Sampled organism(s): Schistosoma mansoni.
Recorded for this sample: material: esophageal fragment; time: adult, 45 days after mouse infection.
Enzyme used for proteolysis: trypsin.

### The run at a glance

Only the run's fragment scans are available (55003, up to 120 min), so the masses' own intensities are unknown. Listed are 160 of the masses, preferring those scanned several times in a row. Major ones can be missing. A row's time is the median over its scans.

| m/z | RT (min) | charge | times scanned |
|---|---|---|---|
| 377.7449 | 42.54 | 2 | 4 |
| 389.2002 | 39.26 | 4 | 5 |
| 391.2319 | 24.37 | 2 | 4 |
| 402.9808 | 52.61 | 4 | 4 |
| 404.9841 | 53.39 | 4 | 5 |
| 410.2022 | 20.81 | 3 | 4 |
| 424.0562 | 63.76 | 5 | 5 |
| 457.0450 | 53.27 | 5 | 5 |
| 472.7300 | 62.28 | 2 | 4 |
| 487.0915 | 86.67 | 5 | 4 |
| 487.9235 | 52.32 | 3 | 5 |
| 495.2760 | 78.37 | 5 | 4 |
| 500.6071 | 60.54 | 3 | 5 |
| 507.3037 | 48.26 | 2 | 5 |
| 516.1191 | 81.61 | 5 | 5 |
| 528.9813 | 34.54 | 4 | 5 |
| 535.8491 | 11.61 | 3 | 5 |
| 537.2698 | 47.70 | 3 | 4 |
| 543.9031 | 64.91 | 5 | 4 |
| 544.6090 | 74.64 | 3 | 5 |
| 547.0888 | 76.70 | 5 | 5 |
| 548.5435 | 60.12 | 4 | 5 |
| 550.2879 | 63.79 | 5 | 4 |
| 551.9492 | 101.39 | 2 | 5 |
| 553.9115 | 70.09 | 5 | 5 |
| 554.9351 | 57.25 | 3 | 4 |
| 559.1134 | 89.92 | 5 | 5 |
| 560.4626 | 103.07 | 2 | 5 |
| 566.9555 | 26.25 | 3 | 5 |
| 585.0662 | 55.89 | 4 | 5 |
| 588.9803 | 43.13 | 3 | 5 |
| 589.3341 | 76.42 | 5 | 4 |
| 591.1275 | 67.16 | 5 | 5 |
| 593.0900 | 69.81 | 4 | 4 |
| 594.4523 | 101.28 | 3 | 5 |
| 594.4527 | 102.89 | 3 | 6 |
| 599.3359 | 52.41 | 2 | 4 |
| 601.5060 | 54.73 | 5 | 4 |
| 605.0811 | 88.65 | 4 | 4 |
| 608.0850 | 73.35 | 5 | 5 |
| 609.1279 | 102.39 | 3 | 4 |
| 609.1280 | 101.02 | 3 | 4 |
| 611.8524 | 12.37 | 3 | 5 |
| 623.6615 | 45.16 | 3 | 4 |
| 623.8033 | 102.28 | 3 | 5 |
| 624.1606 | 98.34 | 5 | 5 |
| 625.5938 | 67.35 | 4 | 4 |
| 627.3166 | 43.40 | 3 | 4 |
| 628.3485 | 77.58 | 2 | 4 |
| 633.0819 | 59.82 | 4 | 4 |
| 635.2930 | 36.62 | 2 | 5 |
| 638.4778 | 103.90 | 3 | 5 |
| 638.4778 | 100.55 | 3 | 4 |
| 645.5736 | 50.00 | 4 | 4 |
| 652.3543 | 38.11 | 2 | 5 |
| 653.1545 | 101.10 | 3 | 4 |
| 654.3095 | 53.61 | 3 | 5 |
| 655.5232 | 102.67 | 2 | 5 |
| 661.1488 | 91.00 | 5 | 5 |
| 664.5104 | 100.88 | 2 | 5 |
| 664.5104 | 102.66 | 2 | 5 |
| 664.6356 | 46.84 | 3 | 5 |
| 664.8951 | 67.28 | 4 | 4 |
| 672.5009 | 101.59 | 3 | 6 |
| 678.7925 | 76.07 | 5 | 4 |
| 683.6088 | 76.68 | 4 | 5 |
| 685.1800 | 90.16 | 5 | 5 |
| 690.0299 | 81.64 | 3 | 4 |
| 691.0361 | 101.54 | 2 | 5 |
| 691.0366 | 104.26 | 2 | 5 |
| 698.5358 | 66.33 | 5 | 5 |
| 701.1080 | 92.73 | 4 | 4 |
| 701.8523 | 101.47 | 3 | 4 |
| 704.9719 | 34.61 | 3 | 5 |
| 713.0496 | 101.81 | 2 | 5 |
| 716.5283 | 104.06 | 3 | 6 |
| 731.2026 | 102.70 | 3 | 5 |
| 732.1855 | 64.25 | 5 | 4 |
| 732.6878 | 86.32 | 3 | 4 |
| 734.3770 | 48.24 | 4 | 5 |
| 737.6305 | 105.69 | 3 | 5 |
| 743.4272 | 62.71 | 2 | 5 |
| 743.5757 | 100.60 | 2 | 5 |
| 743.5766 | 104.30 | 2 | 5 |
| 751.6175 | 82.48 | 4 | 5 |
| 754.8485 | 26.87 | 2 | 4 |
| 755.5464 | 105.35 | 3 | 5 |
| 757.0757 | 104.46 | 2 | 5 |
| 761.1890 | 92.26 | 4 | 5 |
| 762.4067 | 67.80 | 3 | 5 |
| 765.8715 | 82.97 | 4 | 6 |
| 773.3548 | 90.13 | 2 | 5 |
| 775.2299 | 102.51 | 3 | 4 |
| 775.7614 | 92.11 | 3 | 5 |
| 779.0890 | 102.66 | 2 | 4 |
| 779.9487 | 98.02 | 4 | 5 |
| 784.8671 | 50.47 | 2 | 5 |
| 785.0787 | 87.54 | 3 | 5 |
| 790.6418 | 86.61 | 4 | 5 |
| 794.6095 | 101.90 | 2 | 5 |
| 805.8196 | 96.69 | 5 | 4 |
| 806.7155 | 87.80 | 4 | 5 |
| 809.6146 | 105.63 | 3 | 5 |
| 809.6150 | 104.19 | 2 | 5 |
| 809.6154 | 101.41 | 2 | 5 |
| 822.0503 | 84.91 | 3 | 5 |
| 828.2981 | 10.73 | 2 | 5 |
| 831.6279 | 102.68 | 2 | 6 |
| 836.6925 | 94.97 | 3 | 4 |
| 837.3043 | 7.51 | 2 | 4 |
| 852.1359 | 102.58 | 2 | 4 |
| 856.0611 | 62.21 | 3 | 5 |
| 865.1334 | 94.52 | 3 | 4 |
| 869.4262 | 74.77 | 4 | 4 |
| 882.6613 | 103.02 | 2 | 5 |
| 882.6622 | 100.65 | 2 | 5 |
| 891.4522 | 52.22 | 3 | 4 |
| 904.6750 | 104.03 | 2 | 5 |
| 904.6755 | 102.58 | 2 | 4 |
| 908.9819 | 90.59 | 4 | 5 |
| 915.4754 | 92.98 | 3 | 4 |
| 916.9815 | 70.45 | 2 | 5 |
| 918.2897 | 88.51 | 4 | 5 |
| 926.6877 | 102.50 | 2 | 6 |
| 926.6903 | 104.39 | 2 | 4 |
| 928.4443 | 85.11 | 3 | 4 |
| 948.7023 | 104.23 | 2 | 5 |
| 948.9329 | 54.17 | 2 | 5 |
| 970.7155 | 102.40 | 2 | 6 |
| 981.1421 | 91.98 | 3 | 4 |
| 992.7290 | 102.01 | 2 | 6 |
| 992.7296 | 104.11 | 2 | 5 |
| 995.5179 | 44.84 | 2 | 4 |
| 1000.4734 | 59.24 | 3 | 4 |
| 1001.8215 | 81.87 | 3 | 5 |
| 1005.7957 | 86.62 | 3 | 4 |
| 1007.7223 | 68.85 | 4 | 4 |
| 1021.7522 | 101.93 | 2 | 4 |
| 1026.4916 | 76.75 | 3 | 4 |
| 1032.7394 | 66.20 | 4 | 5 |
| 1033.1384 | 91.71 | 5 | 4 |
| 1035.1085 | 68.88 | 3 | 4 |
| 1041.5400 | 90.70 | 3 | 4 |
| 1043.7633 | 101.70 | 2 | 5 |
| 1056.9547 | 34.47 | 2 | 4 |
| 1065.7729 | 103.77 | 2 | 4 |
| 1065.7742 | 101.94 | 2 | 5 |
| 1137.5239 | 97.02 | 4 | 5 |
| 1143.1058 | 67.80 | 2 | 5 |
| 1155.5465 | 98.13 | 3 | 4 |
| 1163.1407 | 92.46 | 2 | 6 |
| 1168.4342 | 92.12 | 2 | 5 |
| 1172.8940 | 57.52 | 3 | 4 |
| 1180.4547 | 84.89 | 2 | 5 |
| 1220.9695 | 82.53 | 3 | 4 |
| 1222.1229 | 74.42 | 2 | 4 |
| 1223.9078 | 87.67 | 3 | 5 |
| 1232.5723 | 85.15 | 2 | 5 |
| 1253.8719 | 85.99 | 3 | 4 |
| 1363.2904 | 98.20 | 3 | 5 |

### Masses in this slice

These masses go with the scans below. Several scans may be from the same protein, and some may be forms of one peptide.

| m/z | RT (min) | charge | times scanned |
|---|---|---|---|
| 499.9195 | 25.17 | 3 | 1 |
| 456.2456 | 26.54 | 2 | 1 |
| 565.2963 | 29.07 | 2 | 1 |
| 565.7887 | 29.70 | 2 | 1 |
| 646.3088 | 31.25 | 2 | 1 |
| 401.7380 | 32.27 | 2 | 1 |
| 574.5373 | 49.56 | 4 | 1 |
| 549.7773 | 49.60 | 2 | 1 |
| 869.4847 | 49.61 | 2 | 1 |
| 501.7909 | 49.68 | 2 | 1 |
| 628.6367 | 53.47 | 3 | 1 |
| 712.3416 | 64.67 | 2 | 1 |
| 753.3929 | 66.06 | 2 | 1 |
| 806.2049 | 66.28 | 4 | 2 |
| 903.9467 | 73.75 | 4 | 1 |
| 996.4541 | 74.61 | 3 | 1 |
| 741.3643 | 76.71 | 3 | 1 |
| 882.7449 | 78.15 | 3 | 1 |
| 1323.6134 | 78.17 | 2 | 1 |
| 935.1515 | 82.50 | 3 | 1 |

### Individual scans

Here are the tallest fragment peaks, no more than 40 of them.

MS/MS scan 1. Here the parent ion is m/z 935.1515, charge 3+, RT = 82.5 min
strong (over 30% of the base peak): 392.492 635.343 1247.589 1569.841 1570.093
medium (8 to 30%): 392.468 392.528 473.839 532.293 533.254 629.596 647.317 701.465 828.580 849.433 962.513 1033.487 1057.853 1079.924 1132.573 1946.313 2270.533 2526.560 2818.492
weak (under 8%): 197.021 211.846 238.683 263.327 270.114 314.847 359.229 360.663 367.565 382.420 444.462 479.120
Shortlist:
- RDFIDSLADVDPIEGVVLVDPEYVK: 90%
Protein: Putative beta-arrestin 1 (A0A3Q0KKD3)
Interpreted peaks: y5 (635.343), y7 (849.433), y8 (962.513), b4 (532.293), b5 (647.317), b9 (1033.487), b10 (1132.573), b11 (1247.589)

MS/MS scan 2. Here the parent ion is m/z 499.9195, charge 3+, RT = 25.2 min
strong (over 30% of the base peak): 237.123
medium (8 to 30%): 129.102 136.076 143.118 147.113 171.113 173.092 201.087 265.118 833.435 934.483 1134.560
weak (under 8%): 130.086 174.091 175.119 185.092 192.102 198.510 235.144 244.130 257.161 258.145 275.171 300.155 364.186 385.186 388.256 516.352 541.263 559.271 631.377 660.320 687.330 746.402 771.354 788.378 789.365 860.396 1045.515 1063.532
Shortlist:
- TYVAETSDDKLQK: 99%
Protein: Putative beta-arrestin 1 (A0A3Q0KKD3)
Interpreted peaks: y1 (147.113), y2 (275.171), y3 (388.256), y4 (516.352), y5 (631.377), y6 (746.402), y7 (833.435), y8 (934.483), y9 (1063.532), y10 (1134.560), b2 (265.118), b3 (364.186), y1-H2O (129.102), y1-NH3 (130.086), y2-H2O (257.161), y2-NH3 (258.145), y9-H2O (1045.515), y10-NH3^2 (559.271), a2 (237.123), VA-CO internal (143.118), VA internal (171.113), AE-CO internal (173.092), AE internal (201.087), DK internal (244.130), VAE internal (300.155), immonium Y (136.076)

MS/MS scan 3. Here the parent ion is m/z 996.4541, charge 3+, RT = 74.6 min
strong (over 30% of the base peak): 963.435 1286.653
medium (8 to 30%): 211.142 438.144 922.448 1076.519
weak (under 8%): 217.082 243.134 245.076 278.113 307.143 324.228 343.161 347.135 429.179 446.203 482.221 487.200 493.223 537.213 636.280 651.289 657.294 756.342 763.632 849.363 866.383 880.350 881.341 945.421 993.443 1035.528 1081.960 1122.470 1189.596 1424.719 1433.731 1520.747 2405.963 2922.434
Shortlist:
- YNC(cam)VVDELETDESFPILPSQTGWC(cam)K: 99%
Protein: Putative beta-arrestin 1 (A0A3Q0KKD3)
Interpreted peaks: y2 (307.143), y3 (493.223), y5 (651.289), y7 (866.383), y8 (963.435), y8^2 (482.221), y9 (1076.519), y10 (1189.596), y11 (1286.653), y12 (1433.731), y13 (1520.747), b2 (278.113), b3 (438.144), b4 (537.213), b5 (636.280), b7 (880.350), b8 (993.443), b9 (1122.470), y7-NH3 (849.363), y8-H2O (945.421), TD internal (217.082), EL internal (243.134), DE internal (245.076), PIL internal (324.228), DELE internal (487.200), PSQTGW internal (657.294)

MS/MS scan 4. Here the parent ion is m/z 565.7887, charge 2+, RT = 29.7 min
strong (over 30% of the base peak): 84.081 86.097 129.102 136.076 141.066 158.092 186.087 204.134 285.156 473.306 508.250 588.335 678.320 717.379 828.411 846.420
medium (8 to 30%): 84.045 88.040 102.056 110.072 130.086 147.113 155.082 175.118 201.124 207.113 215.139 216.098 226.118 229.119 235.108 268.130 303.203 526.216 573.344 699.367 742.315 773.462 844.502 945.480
Shortlist:
- NAVEEN(deam)GLVGK: 99%
Protein: Lipase maturation factor (A0A3Q0KDM3)
Interpreted peaks: y1 (147.113), y2 (204.134), y3 (303.203), y5 (473.306), y6 (588.335), y7 (717.379), y8 (846.420), y9 (945.480), b2 (186.087), b3 (285.156), y1-H2O (129.102), y1-NH3 (130.086), y7-H2O (699.367), y8-H2O (828.411), b3-NH3 (268.130), b5-NH3 (526.216), a2 (158.092), VE-CO internal (201.124), VE internal (229.119), immonium E-H2O (84.045), immonium K-NH3 (84.081), immonium L/I (86.097), immonium E (102.056)

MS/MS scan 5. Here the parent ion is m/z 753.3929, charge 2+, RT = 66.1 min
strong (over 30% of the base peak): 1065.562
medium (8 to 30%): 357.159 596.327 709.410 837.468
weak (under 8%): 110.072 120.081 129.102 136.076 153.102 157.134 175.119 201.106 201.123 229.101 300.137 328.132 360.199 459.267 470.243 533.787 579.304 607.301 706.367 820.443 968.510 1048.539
Shortlist:
- C(pyrocam)LAIPMQLHVANR: 70%
Protein: Xaa-Pro dipeptidase (A0A3Q0KJ07), if the peptide is right
Interpreted peaks: y1 (175.119), y3 (360.199), y4 (459.267), y5 (596.327), y6 (709.410), y7 (837.468), y8 (968.510), y9 (1065.562), b3 (328.132), y5-NH3 (579.304), y7-NH3 (820.443), y9-NH3 (1048.539), a2 (229.101), a3 (300.137), PMQ internal (357.159), IPMQ internal (470.243), PMQLH internal (607.301), PMQLHV internal (706.367), immonium H (110.072)

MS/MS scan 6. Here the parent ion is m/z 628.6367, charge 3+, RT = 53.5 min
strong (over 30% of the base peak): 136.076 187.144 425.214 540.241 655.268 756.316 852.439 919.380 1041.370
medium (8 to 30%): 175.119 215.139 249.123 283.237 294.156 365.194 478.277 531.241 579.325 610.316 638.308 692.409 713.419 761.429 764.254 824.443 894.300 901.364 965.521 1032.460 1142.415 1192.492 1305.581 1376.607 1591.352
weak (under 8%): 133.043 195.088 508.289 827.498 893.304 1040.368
Shortlist:
- TLVGHAIC(cam)LYTDDSYR: 99%
Protein: Rab GDP dissociation inhibitor (G4VC25)
Interpreted peaks: y1 (175.119), y3 (425.214), y4 (540.241), y5 (655.268), y6 (756.316), y7 (919.380), y8 (1032.460), y9 (1192.492), y10 (1305.581), y11 (1376.607), b2 (215.139), b5 (508.289), b6 (579.325), b7 (692.409), b8 (852.439), b9 (965.521), y7-H2O (901.364), a2 (187.144), a8 (824.443), GH internal (195.088), VGH internal (294.156), VGHA internal (365.194), immonium C(cam) (133.043), immonium Y (136.076)

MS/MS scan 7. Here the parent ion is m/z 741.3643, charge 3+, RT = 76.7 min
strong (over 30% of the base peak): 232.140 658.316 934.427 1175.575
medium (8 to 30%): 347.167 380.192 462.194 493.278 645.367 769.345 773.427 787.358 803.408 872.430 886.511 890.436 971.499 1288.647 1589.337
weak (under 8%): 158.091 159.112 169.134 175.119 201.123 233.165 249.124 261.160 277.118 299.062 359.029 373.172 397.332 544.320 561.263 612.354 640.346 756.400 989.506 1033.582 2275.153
Shortlist:
- IEHIFYSVADLFEPVDDGR: 99%
Protein: Rab GDP dissociation inhibitor (G4VC25)
Interpreted peaks: y1 (175.119), y2 (232.140), y3 (347.167), y4 (462.194), y5 (561.263), y6 (658.316), y7 (787.358), y8 (934.427), b3 (380.192), b4 (493.278), b5 (640.346), b6 (803.408), b7 (890.436), b8 (989.506), b10 (1175.575), b11 (1288.647), y1-NH3 (158.091), y7-H2O (769.345), b7-H2O (872.430), b8-H2O (971.499), a5 (612.354), IF-CO internal (233.165), FE-CO internal (249.124), IF internal (261.160), FE internal (277.118), SVAD internal (373.172)
Looks chimeric with: DSDGVDKELQTFIQTIQQR (3+, m/z 741.04): y4 (544.320), y5 (645.367), y6 (773.427), y7 (886.511), y8 (1033.582)

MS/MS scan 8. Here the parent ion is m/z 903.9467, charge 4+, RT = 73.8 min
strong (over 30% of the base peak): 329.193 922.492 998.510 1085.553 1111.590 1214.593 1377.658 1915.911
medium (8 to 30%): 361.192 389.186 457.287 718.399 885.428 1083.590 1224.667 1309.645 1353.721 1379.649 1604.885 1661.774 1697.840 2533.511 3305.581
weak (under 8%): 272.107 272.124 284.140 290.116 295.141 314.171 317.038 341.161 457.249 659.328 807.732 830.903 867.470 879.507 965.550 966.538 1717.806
Shortlist:
- MTGVGGRPELILEAASDPTGPWYEYGFNFKPGR: 99%
Protein: Lipase maturation factor (A0A3Q0KDM3)
Interpreted peaks: y3 (329.193), y4 (457.287), y6 (718.399), y8 (922.492), y9 (1085.553), y10 (1214.593), y11 (1377.658), y13^2 (830.903), y14 (1717.806), y16 (1915.911), b3 (290.116), b4 (389.186), b7 (659.328), b9 (885.428), b10 (998.510), b11 (1111.590), b12 (1224.667), b13 (1353.721), b17 (1697.840), b3-H2O (272.107), a4 (361.192), a11 (1083.590), EAA internal (272.124), PW internal (284.140), LEA internal (314.171), GPW internal (341.161)

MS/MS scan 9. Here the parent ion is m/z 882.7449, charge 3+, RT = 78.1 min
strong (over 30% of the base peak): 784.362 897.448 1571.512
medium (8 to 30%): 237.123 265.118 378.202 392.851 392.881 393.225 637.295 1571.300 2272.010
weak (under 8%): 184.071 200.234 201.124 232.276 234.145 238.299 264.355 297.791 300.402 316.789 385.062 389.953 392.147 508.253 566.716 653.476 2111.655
Shortlist:
- TYLVSNVGGGIDDDDDLIFEDFAR: 90%
Protein: Putative beta-arrestin 1 (A0A3Q0KKD3)
Interpreted peaks: y3 (393.225), y4 (508.253), y5 (637.295), y6 (784.362), y7 (897.448), b2 (265.118), b3 (378.202), a2 (237.123), FED internal (392.147)

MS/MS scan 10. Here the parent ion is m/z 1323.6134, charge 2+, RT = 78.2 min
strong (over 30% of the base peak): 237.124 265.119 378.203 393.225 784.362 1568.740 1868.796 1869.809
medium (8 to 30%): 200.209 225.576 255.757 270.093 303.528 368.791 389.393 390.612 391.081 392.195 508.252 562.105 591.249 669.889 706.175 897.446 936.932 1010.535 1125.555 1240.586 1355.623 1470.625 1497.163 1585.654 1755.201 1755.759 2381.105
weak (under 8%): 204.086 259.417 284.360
Same neutral mass as scan 9, in a different charge state and at about the same time. Recurring here: that scan's b2, b3, y3, y4, y6 and y7.
Shortlist:
- TYLVSNVGGGIDDDDDLIFEDFAR: 99%
Protein: Putative beta-arrestin 1 (A0A3Q0KKD3)
Interpreted peaks: y3 (393.225), y4 (508.252), y6 (784.362), y7 (897.446), y8 (1010.535), y9 (1125.555), y10 (1240.586), y11 (1355.623), y12 (1470.625), y13 (1585.654), y15 (1755.759), y17 (1869.809), b2 (265.119), b3 (378.203), a2 (237.124)

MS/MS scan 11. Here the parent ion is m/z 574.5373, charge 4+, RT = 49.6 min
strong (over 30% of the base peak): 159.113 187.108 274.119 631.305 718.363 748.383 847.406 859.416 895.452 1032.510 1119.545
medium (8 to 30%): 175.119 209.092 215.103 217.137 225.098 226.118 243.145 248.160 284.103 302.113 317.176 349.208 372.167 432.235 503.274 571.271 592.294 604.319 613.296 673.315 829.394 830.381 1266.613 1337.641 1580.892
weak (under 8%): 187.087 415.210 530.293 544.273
Shortlist:
- SVNKDSIDVAFSHFGVNETTK: 99%
Protein: Rab GDP dissociation inhibitor (G4VC25)
Interpreted peaks: y2 (248.160), y3 (349.208), y5 (592.294), y7 (748.383), y8 (895.452), y9 (1032.510), y10 (1119.545), y11 (1266.613), y12 (1337.641), b2 (187.108), b5 (544.273), b6 (631.305), b8 (859.416), b6-H2O (613.296), a2 (159.113), DV internal (215.103), SH internal (225.098), NK internal (243.145), FSH internal (372.167)

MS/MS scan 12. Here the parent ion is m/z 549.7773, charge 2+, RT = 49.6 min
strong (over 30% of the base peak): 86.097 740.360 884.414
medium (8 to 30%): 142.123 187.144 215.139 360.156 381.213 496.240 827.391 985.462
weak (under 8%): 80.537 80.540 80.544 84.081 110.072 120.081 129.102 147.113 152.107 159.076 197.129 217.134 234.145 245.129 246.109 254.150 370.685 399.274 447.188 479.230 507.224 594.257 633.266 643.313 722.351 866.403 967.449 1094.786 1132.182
Shortlist:
- ITGSPFDFSK: 99%
Protein: Rab GDP dissociation inhibitor (G4VC25)
Interpreted peaks: y1 (147.113), y2 (234.145), y3 (381.213), y4 (496.240), y5 (643.313), y6 (740.360), y6^2 (370.685), y7 (827.391), y8 (884.414), y9 (985.462), b2 (215.139), y1-H2O (129.102), y6-H2O (722.351), y8-H2O (866.403), y9-H2O (967.449), b2-H2O (197.129), b3-H2O (254.150), a2 (187.144), TG internal (159.076), PF-CO internal (217.134), PF internal (245.129), TGS internal (246.109), PFD internal (360.156), SPFD internal (447.188), PFDF internal (507.224), PFDFS internal (594.257), immonium K-NH3 (84.081), immonium L/I (86.097), immonium F (120.081)

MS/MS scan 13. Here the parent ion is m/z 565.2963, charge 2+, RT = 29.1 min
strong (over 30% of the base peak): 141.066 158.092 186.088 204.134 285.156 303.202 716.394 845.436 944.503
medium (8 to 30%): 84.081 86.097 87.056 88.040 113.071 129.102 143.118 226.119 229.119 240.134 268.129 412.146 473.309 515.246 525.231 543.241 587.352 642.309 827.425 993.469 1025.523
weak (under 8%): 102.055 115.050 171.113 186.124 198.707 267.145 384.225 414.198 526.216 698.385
Compared with scan 4, this peptide measures about 0.98 Da lighter. Shared peaks include that scan's b2, b3, y2, y3 and y5. Moved by the same mass: scan 4's y6 to 587.352, y7 to 716.394, y8 to 845.436, y9 to 944.503.
Shortlist:
- NAVEENGLVGK: 99%
Protein: Lipase maturation factor (A0A3Q0KDM3)
Interpreted peaks: y2 (204.134), y3 (303.202), y5 (473.309), y6 (587.352), y7 (716.394), y8 (845.436), y9 (944.503), b2 (186.088), b3 (285.156), b4 (414.198), b5 (543.241), y1-H2O (129.102), y2-H2O (186.124), y7-H2O (698.385), y8-H2O (827.425), b3-H2O (267.145), b3-NH3 (268.129), b5-H2O (525.231), b5-NH3 (526.216), a1 (87.056), a2 (158.092), a5 (515.246), AV-CO internal (143.118), AV internal (171.113), VE internal (229.119), NGLV internal (384.225), immonium K-NH3 (84.081), immonium L/I (86.097), immonium E (102.055)

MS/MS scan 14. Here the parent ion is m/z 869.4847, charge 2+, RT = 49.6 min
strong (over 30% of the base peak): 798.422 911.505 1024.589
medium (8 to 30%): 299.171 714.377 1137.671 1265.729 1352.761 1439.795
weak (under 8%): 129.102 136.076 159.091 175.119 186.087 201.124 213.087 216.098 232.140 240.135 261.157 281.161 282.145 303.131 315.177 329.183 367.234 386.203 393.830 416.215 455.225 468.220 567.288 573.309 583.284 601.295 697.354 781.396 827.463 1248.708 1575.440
Shortlist:
- NALSSQIIIPQNQVGR: 99%
Protein: Rab GDP dissociation inhibitor (G4VC25)
Interpreted peaks: y1 (175.119), y2 (232.140), y5 (573.309), y7 (798.422), y8 (911.505), y9 (1024.589), y10 (1137.671), y11 (1265.729), y12 (1352.761), y13 (1439.795), b2 (186.087), b3 (299.171), b4 (386.203), b6 (601.295), b7 (714.377), b8 (827.463), y7-NH3 (781.396), y11-NH3 (1248.708), b3-H2O (281.161), b3-NH3 (282.145), b5-H2O (455.225), b6-H2O (583.284), b7-NH3 (697.354), LS internal (201.124), SQ internal (216.098), SSQ internal (303.131), SQI internal (329.183), LSSQ internal (416.215), PQNQ internal (468.220), PQNQV internal (567.288)

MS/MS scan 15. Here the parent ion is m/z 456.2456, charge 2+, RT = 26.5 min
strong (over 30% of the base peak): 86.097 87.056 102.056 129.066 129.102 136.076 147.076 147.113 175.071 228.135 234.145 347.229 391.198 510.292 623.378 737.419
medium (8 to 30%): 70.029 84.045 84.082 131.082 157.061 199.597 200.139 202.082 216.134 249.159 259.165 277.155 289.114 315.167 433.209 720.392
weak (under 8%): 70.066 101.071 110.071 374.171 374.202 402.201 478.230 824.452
Shortlist:
- SSNIYISK: 99%
Protein: Rab GDP dissociation inhibitor (G4VC25)
Interpreted peaks: y1 (147.113), y2 (234.145), y3 (347.229), y4 (510.292), y5 (623.378), y6 (737.419), y7 (824.452), b2 (175.071), b3 (289.114), b4 (402.201), y1-H2O (129.102), y2-H2O (216.134), y6-NH3 (720.392), b2-H2O (157.061), a2 (147.076), a4 (374.202), NI-CO internal (200.139), SN internal (202.082), NI internal (228.135), IY-CO internal (249.159), IY internal (277.155), SNI internal (315.167), NIY internal (391.198), SNIY internal (478.230), immonium K-NH3 (84.082), immonium L/I (86.097), immonium N (87.056), immonium Y (136.076)

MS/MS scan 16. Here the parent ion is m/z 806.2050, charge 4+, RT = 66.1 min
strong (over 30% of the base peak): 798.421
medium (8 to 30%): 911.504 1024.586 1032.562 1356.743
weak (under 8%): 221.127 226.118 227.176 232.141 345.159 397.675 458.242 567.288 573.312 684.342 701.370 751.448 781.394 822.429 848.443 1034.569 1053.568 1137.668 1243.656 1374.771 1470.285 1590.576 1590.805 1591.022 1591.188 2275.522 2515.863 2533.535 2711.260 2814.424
Against scan 14, the neutral mass is about 1483.84 Da heavier. The peaks in common include that scan's y2, y5, y7, y8, y9 and y10.
Shortlist:
- AIC(cam)ILNHPIPNIKNALSSQIIIPQNQVGR: 90%
Protein: Rab GDP dissociation inhibitor (G4VC25)
Interpreted peaks: y2 (232.141), y5 (573.312), y6 (701.370), y7 (798.421), y8 (911.504), y9 (1024.586), y10 (1137.668), b3 (345.159), b4 (458.242), b7 (822.429), b9 (1032.562), b11 (1243.656), b12 (1356.743), y6-NH3 (684.342), y7-NH3 (781.394), PQ internal (226.118), IL internal (227.176), PQNQV internal (567.288)

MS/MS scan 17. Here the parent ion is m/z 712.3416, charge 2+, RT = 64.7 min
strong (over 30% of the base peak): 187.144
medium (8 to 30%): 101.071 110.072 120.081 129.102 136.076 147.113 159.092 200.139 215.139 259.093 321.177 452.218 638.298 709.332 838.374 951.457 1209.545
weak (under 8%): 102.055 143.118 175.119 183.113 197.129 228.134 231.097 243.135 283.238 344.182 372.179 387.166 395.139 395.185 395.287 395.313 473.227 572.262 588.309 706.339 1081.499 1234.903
Shortlist:
- TIEEIEAWMSSK: 99%
Protein: Xaa-Pro dipeptidase (A0A3Q0KJ07)
Interpreted peaks: y1 (147.113), y3 (321.177), y4 (452.218), y5 (638.298), y6 (709.332), y7 (838.374), y8 (951.457), y10 (1209.545), b2 (215.139), b3 (344.182), b4 (473.227), y1-H2O (129.102), b2-H2O (197.129), a2 (187.144), EE-CO internal (231.097), IE internal (243.135), EE internal (259.093), IEE internal (372.179), EAW internal (387.166), immonium E (102.055), immonium W (159.092)

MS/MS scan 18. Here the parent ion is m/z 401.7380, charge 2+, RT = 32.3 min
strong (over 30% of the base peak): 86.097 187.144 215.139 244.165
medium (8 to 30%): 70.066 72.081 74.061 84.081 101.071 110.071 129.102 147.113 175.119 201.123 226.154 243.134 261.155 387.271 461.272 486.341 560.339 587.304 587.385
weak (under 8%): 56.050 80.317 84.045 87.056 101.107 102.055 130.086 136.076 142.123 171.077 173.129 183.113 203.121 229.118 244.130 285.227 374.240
Shortlist:
- LEVSLNK: 99%
Protein: Putative beta-arrestin 1 (A0A3Q0KKD3)
Interpreted peaks: y1 (147.113), y2 (261.155), y3 (374.240), y4 (461.272), y5 (560.339), b2 (243.134), y1-H2O (129.102), y1-NH3 (130.086), y2-NH3 (244.130), a2 (215.139), immonium V (72.081), immonium E-H2O (84.045), immonium K-NH3 (84.081), immonium L/I (86.097), immonium N (87.056), immonium K (101.107), immonium E (102.055)

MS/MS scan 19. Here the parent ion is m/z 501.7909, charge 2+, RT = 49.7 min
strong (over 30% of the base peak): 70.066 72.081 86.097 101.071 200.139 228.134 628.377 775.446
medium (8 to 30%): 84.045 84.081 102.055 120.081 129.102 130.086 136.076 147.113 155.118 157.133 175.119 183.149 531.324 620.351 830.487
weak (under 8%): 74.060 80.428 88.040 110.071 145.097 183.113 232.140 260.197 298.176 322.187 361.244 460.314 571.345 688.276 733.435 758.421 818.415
Shortlist:
- TAPIFQLGR: 99%
Protein: Xaa-Pro dipeptidase (A0A3Q0KJ07)
Interpreted peaks: y1 (175.119), y2 (232.140), y5 (620.351), y6 (733.435), y7 (830.487), a1 (74.060), a2 (145.097), immonium P (70.066), immonium Q-NH3 (84.045), immonium L/I (86.097), immonium Q (101.071), immonium F (120.081)

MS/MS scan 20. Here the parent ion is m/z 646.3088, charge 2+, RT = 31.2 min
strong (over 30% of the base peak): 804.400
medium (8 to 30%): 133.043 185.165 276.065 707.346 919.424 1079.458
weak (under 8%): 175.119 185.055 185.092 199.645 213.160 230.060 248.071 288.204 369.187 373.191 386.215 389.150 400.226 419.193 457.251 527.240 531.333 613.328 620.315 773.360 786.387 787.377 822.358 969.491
Shortlist:
- VIC(cam)DPSYAPNR: 99%
Protein: Rab GDP dissociation inhibitor (G4VC25)
Interpreted peaks: y1 (175.119), y3 (386.215), y4 (457.251), y5 (620.315), y6 (707.346), y7 (804.400), y8 (919.424), y9 (1079.458), b2 (213.160), b3 (373.191), y3-NH3 (369.187), y7-H2O (786.387), y7-NH3 (787.377), a2 (185.165), PS internal (185.092), C(cam)D-CO internal (248.071), C(cam)D internal (276.065), IC(cam)D internal (389.150), PSYA internal (419.193), immonium C(cam) (133.043)

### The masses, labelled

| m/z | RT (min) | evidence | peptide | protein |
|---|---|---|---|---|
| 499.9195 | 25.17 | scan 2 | TYVAETSDDKLQK | Putative beta-arrestin 1 (A0A3Q0KKD3) |
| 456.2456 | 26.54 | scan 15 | SSNIYISK | Rab GDP dissociation inhibitor (G4VC25) |
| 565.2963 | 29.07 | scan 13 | NAVEENGLVGK | Lipase maturation factor (A0A3Q0KDM3) |
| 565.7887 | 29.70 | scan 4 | NAVEEN(deam)GLVGK | Lipase maturation factor (A0A3Q0KDM3) |
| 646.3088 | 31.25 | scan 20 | VIC(cam)DPSYAPNR | Rab GDP dissociation inhibitor (G4VC25) |
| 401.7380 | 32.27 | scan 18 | LEVSLNK | Putative beta-arrestin 1 (A0A3Q0KKD3) |
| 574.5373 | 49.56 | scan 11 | SVNKDSIDVAFSHFGVNETTK | Rab GDP dissociation inhibitor (G4VC25) |
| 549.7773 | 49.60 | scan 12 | ITGSPFDFSK | Rab GDP dissociation inhibitor (G4VC25) |
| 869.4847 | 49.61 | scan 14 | NALSSQIIIPQNQVGR | Rab GDP dissociation inhibitor (G4VC25) |
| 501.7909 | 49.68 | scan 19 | TAPIFQLGR | Xaa-Pro dipeptidase (A0A3Q0KJ07) |
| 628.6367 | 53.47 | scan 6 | TLVGHAIC(cam)LYTDDSYR | Rab GDP dissociation inhibitor (G4VC25) |
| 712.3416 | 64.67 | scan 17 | TIEEIEAWMSSK | Xaa-Pro dipeptidase (A0A3Q0KJ07) |
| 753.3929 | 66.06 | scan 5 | C(pyrocam)LAIPMQLHVANR (uncertain) | Xaa-Pro dipeptidase (A0A3Q0KJ07), if the peptide is right |
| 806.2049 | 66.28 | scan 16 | AIC(cam)ILNHPIPNIKNALSSQIIIPQNQVGR | Rab GDP dissociation inhibitor (G4VC25) |
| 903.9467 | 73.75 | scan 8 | MTGVGGRPELILEAASDPTGPWYEYGFNFKPGR | Lipase maturation factor (A0A3Q0KDM3) |
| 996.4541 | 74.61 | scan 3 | YNC(cam)VVDELETDESFPILPSQTGWC(cam)K | Putative beta-arrestin 1 (A0A3Q0KKD3) |
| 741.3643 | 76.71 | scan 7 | IEHIFYSVADLFEPVDDGR | Rab GDP dissociation inhibitor (G4VC25) |
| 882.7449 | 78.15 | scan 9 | TYLVSNVGGGIDDDDDLIFEDFAR | Putative beta-arrestin 1 (A0A3Q0KKD3) |
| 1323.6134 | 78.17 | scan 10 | TYLVSNVGGGIDDDDDLIFEDFAR | Putative beta-arrestin 1 (A0A3Q0KKD3) |
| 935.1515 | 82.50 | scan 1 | RDFIDSLADVDPIEGVVLVDPEYVK | Putative beta-arrestin 1 (A0A3Q0KKD3) |

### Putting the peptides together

- Scans 1, 2, 3, 9, 10 and 18: 5 peptides of Putative beta-arrestin 1 (A0A3Q0KKD3). These scans cover residues 33-57, 195-207, 246-252, 296-320 and 472-495 of its 536 residues.
- Scans 4, 8 and 13: 2 peptides of Lipase maturation factor (A0A3Q0KDM3). These scans cover residues 437-469 and 572-582 of its 642 residues.
- Scans 6, 7, 11, 12, 14, 15, 16 and 20: 8 peptides of Rab GDP dissociation inhibitor (G4VC25). These scans cover residues 166-202, 285-295, 305-333, 381-407 and 429-438 of its 447 residues.
- Scans 17 and 19: 2 peptides of Xaa-Pro dipeptidase (A0A3Q0KJ07). These scans cover residues 9-17 and 485-496 of its 503 residues. Scan 5 may belong here too.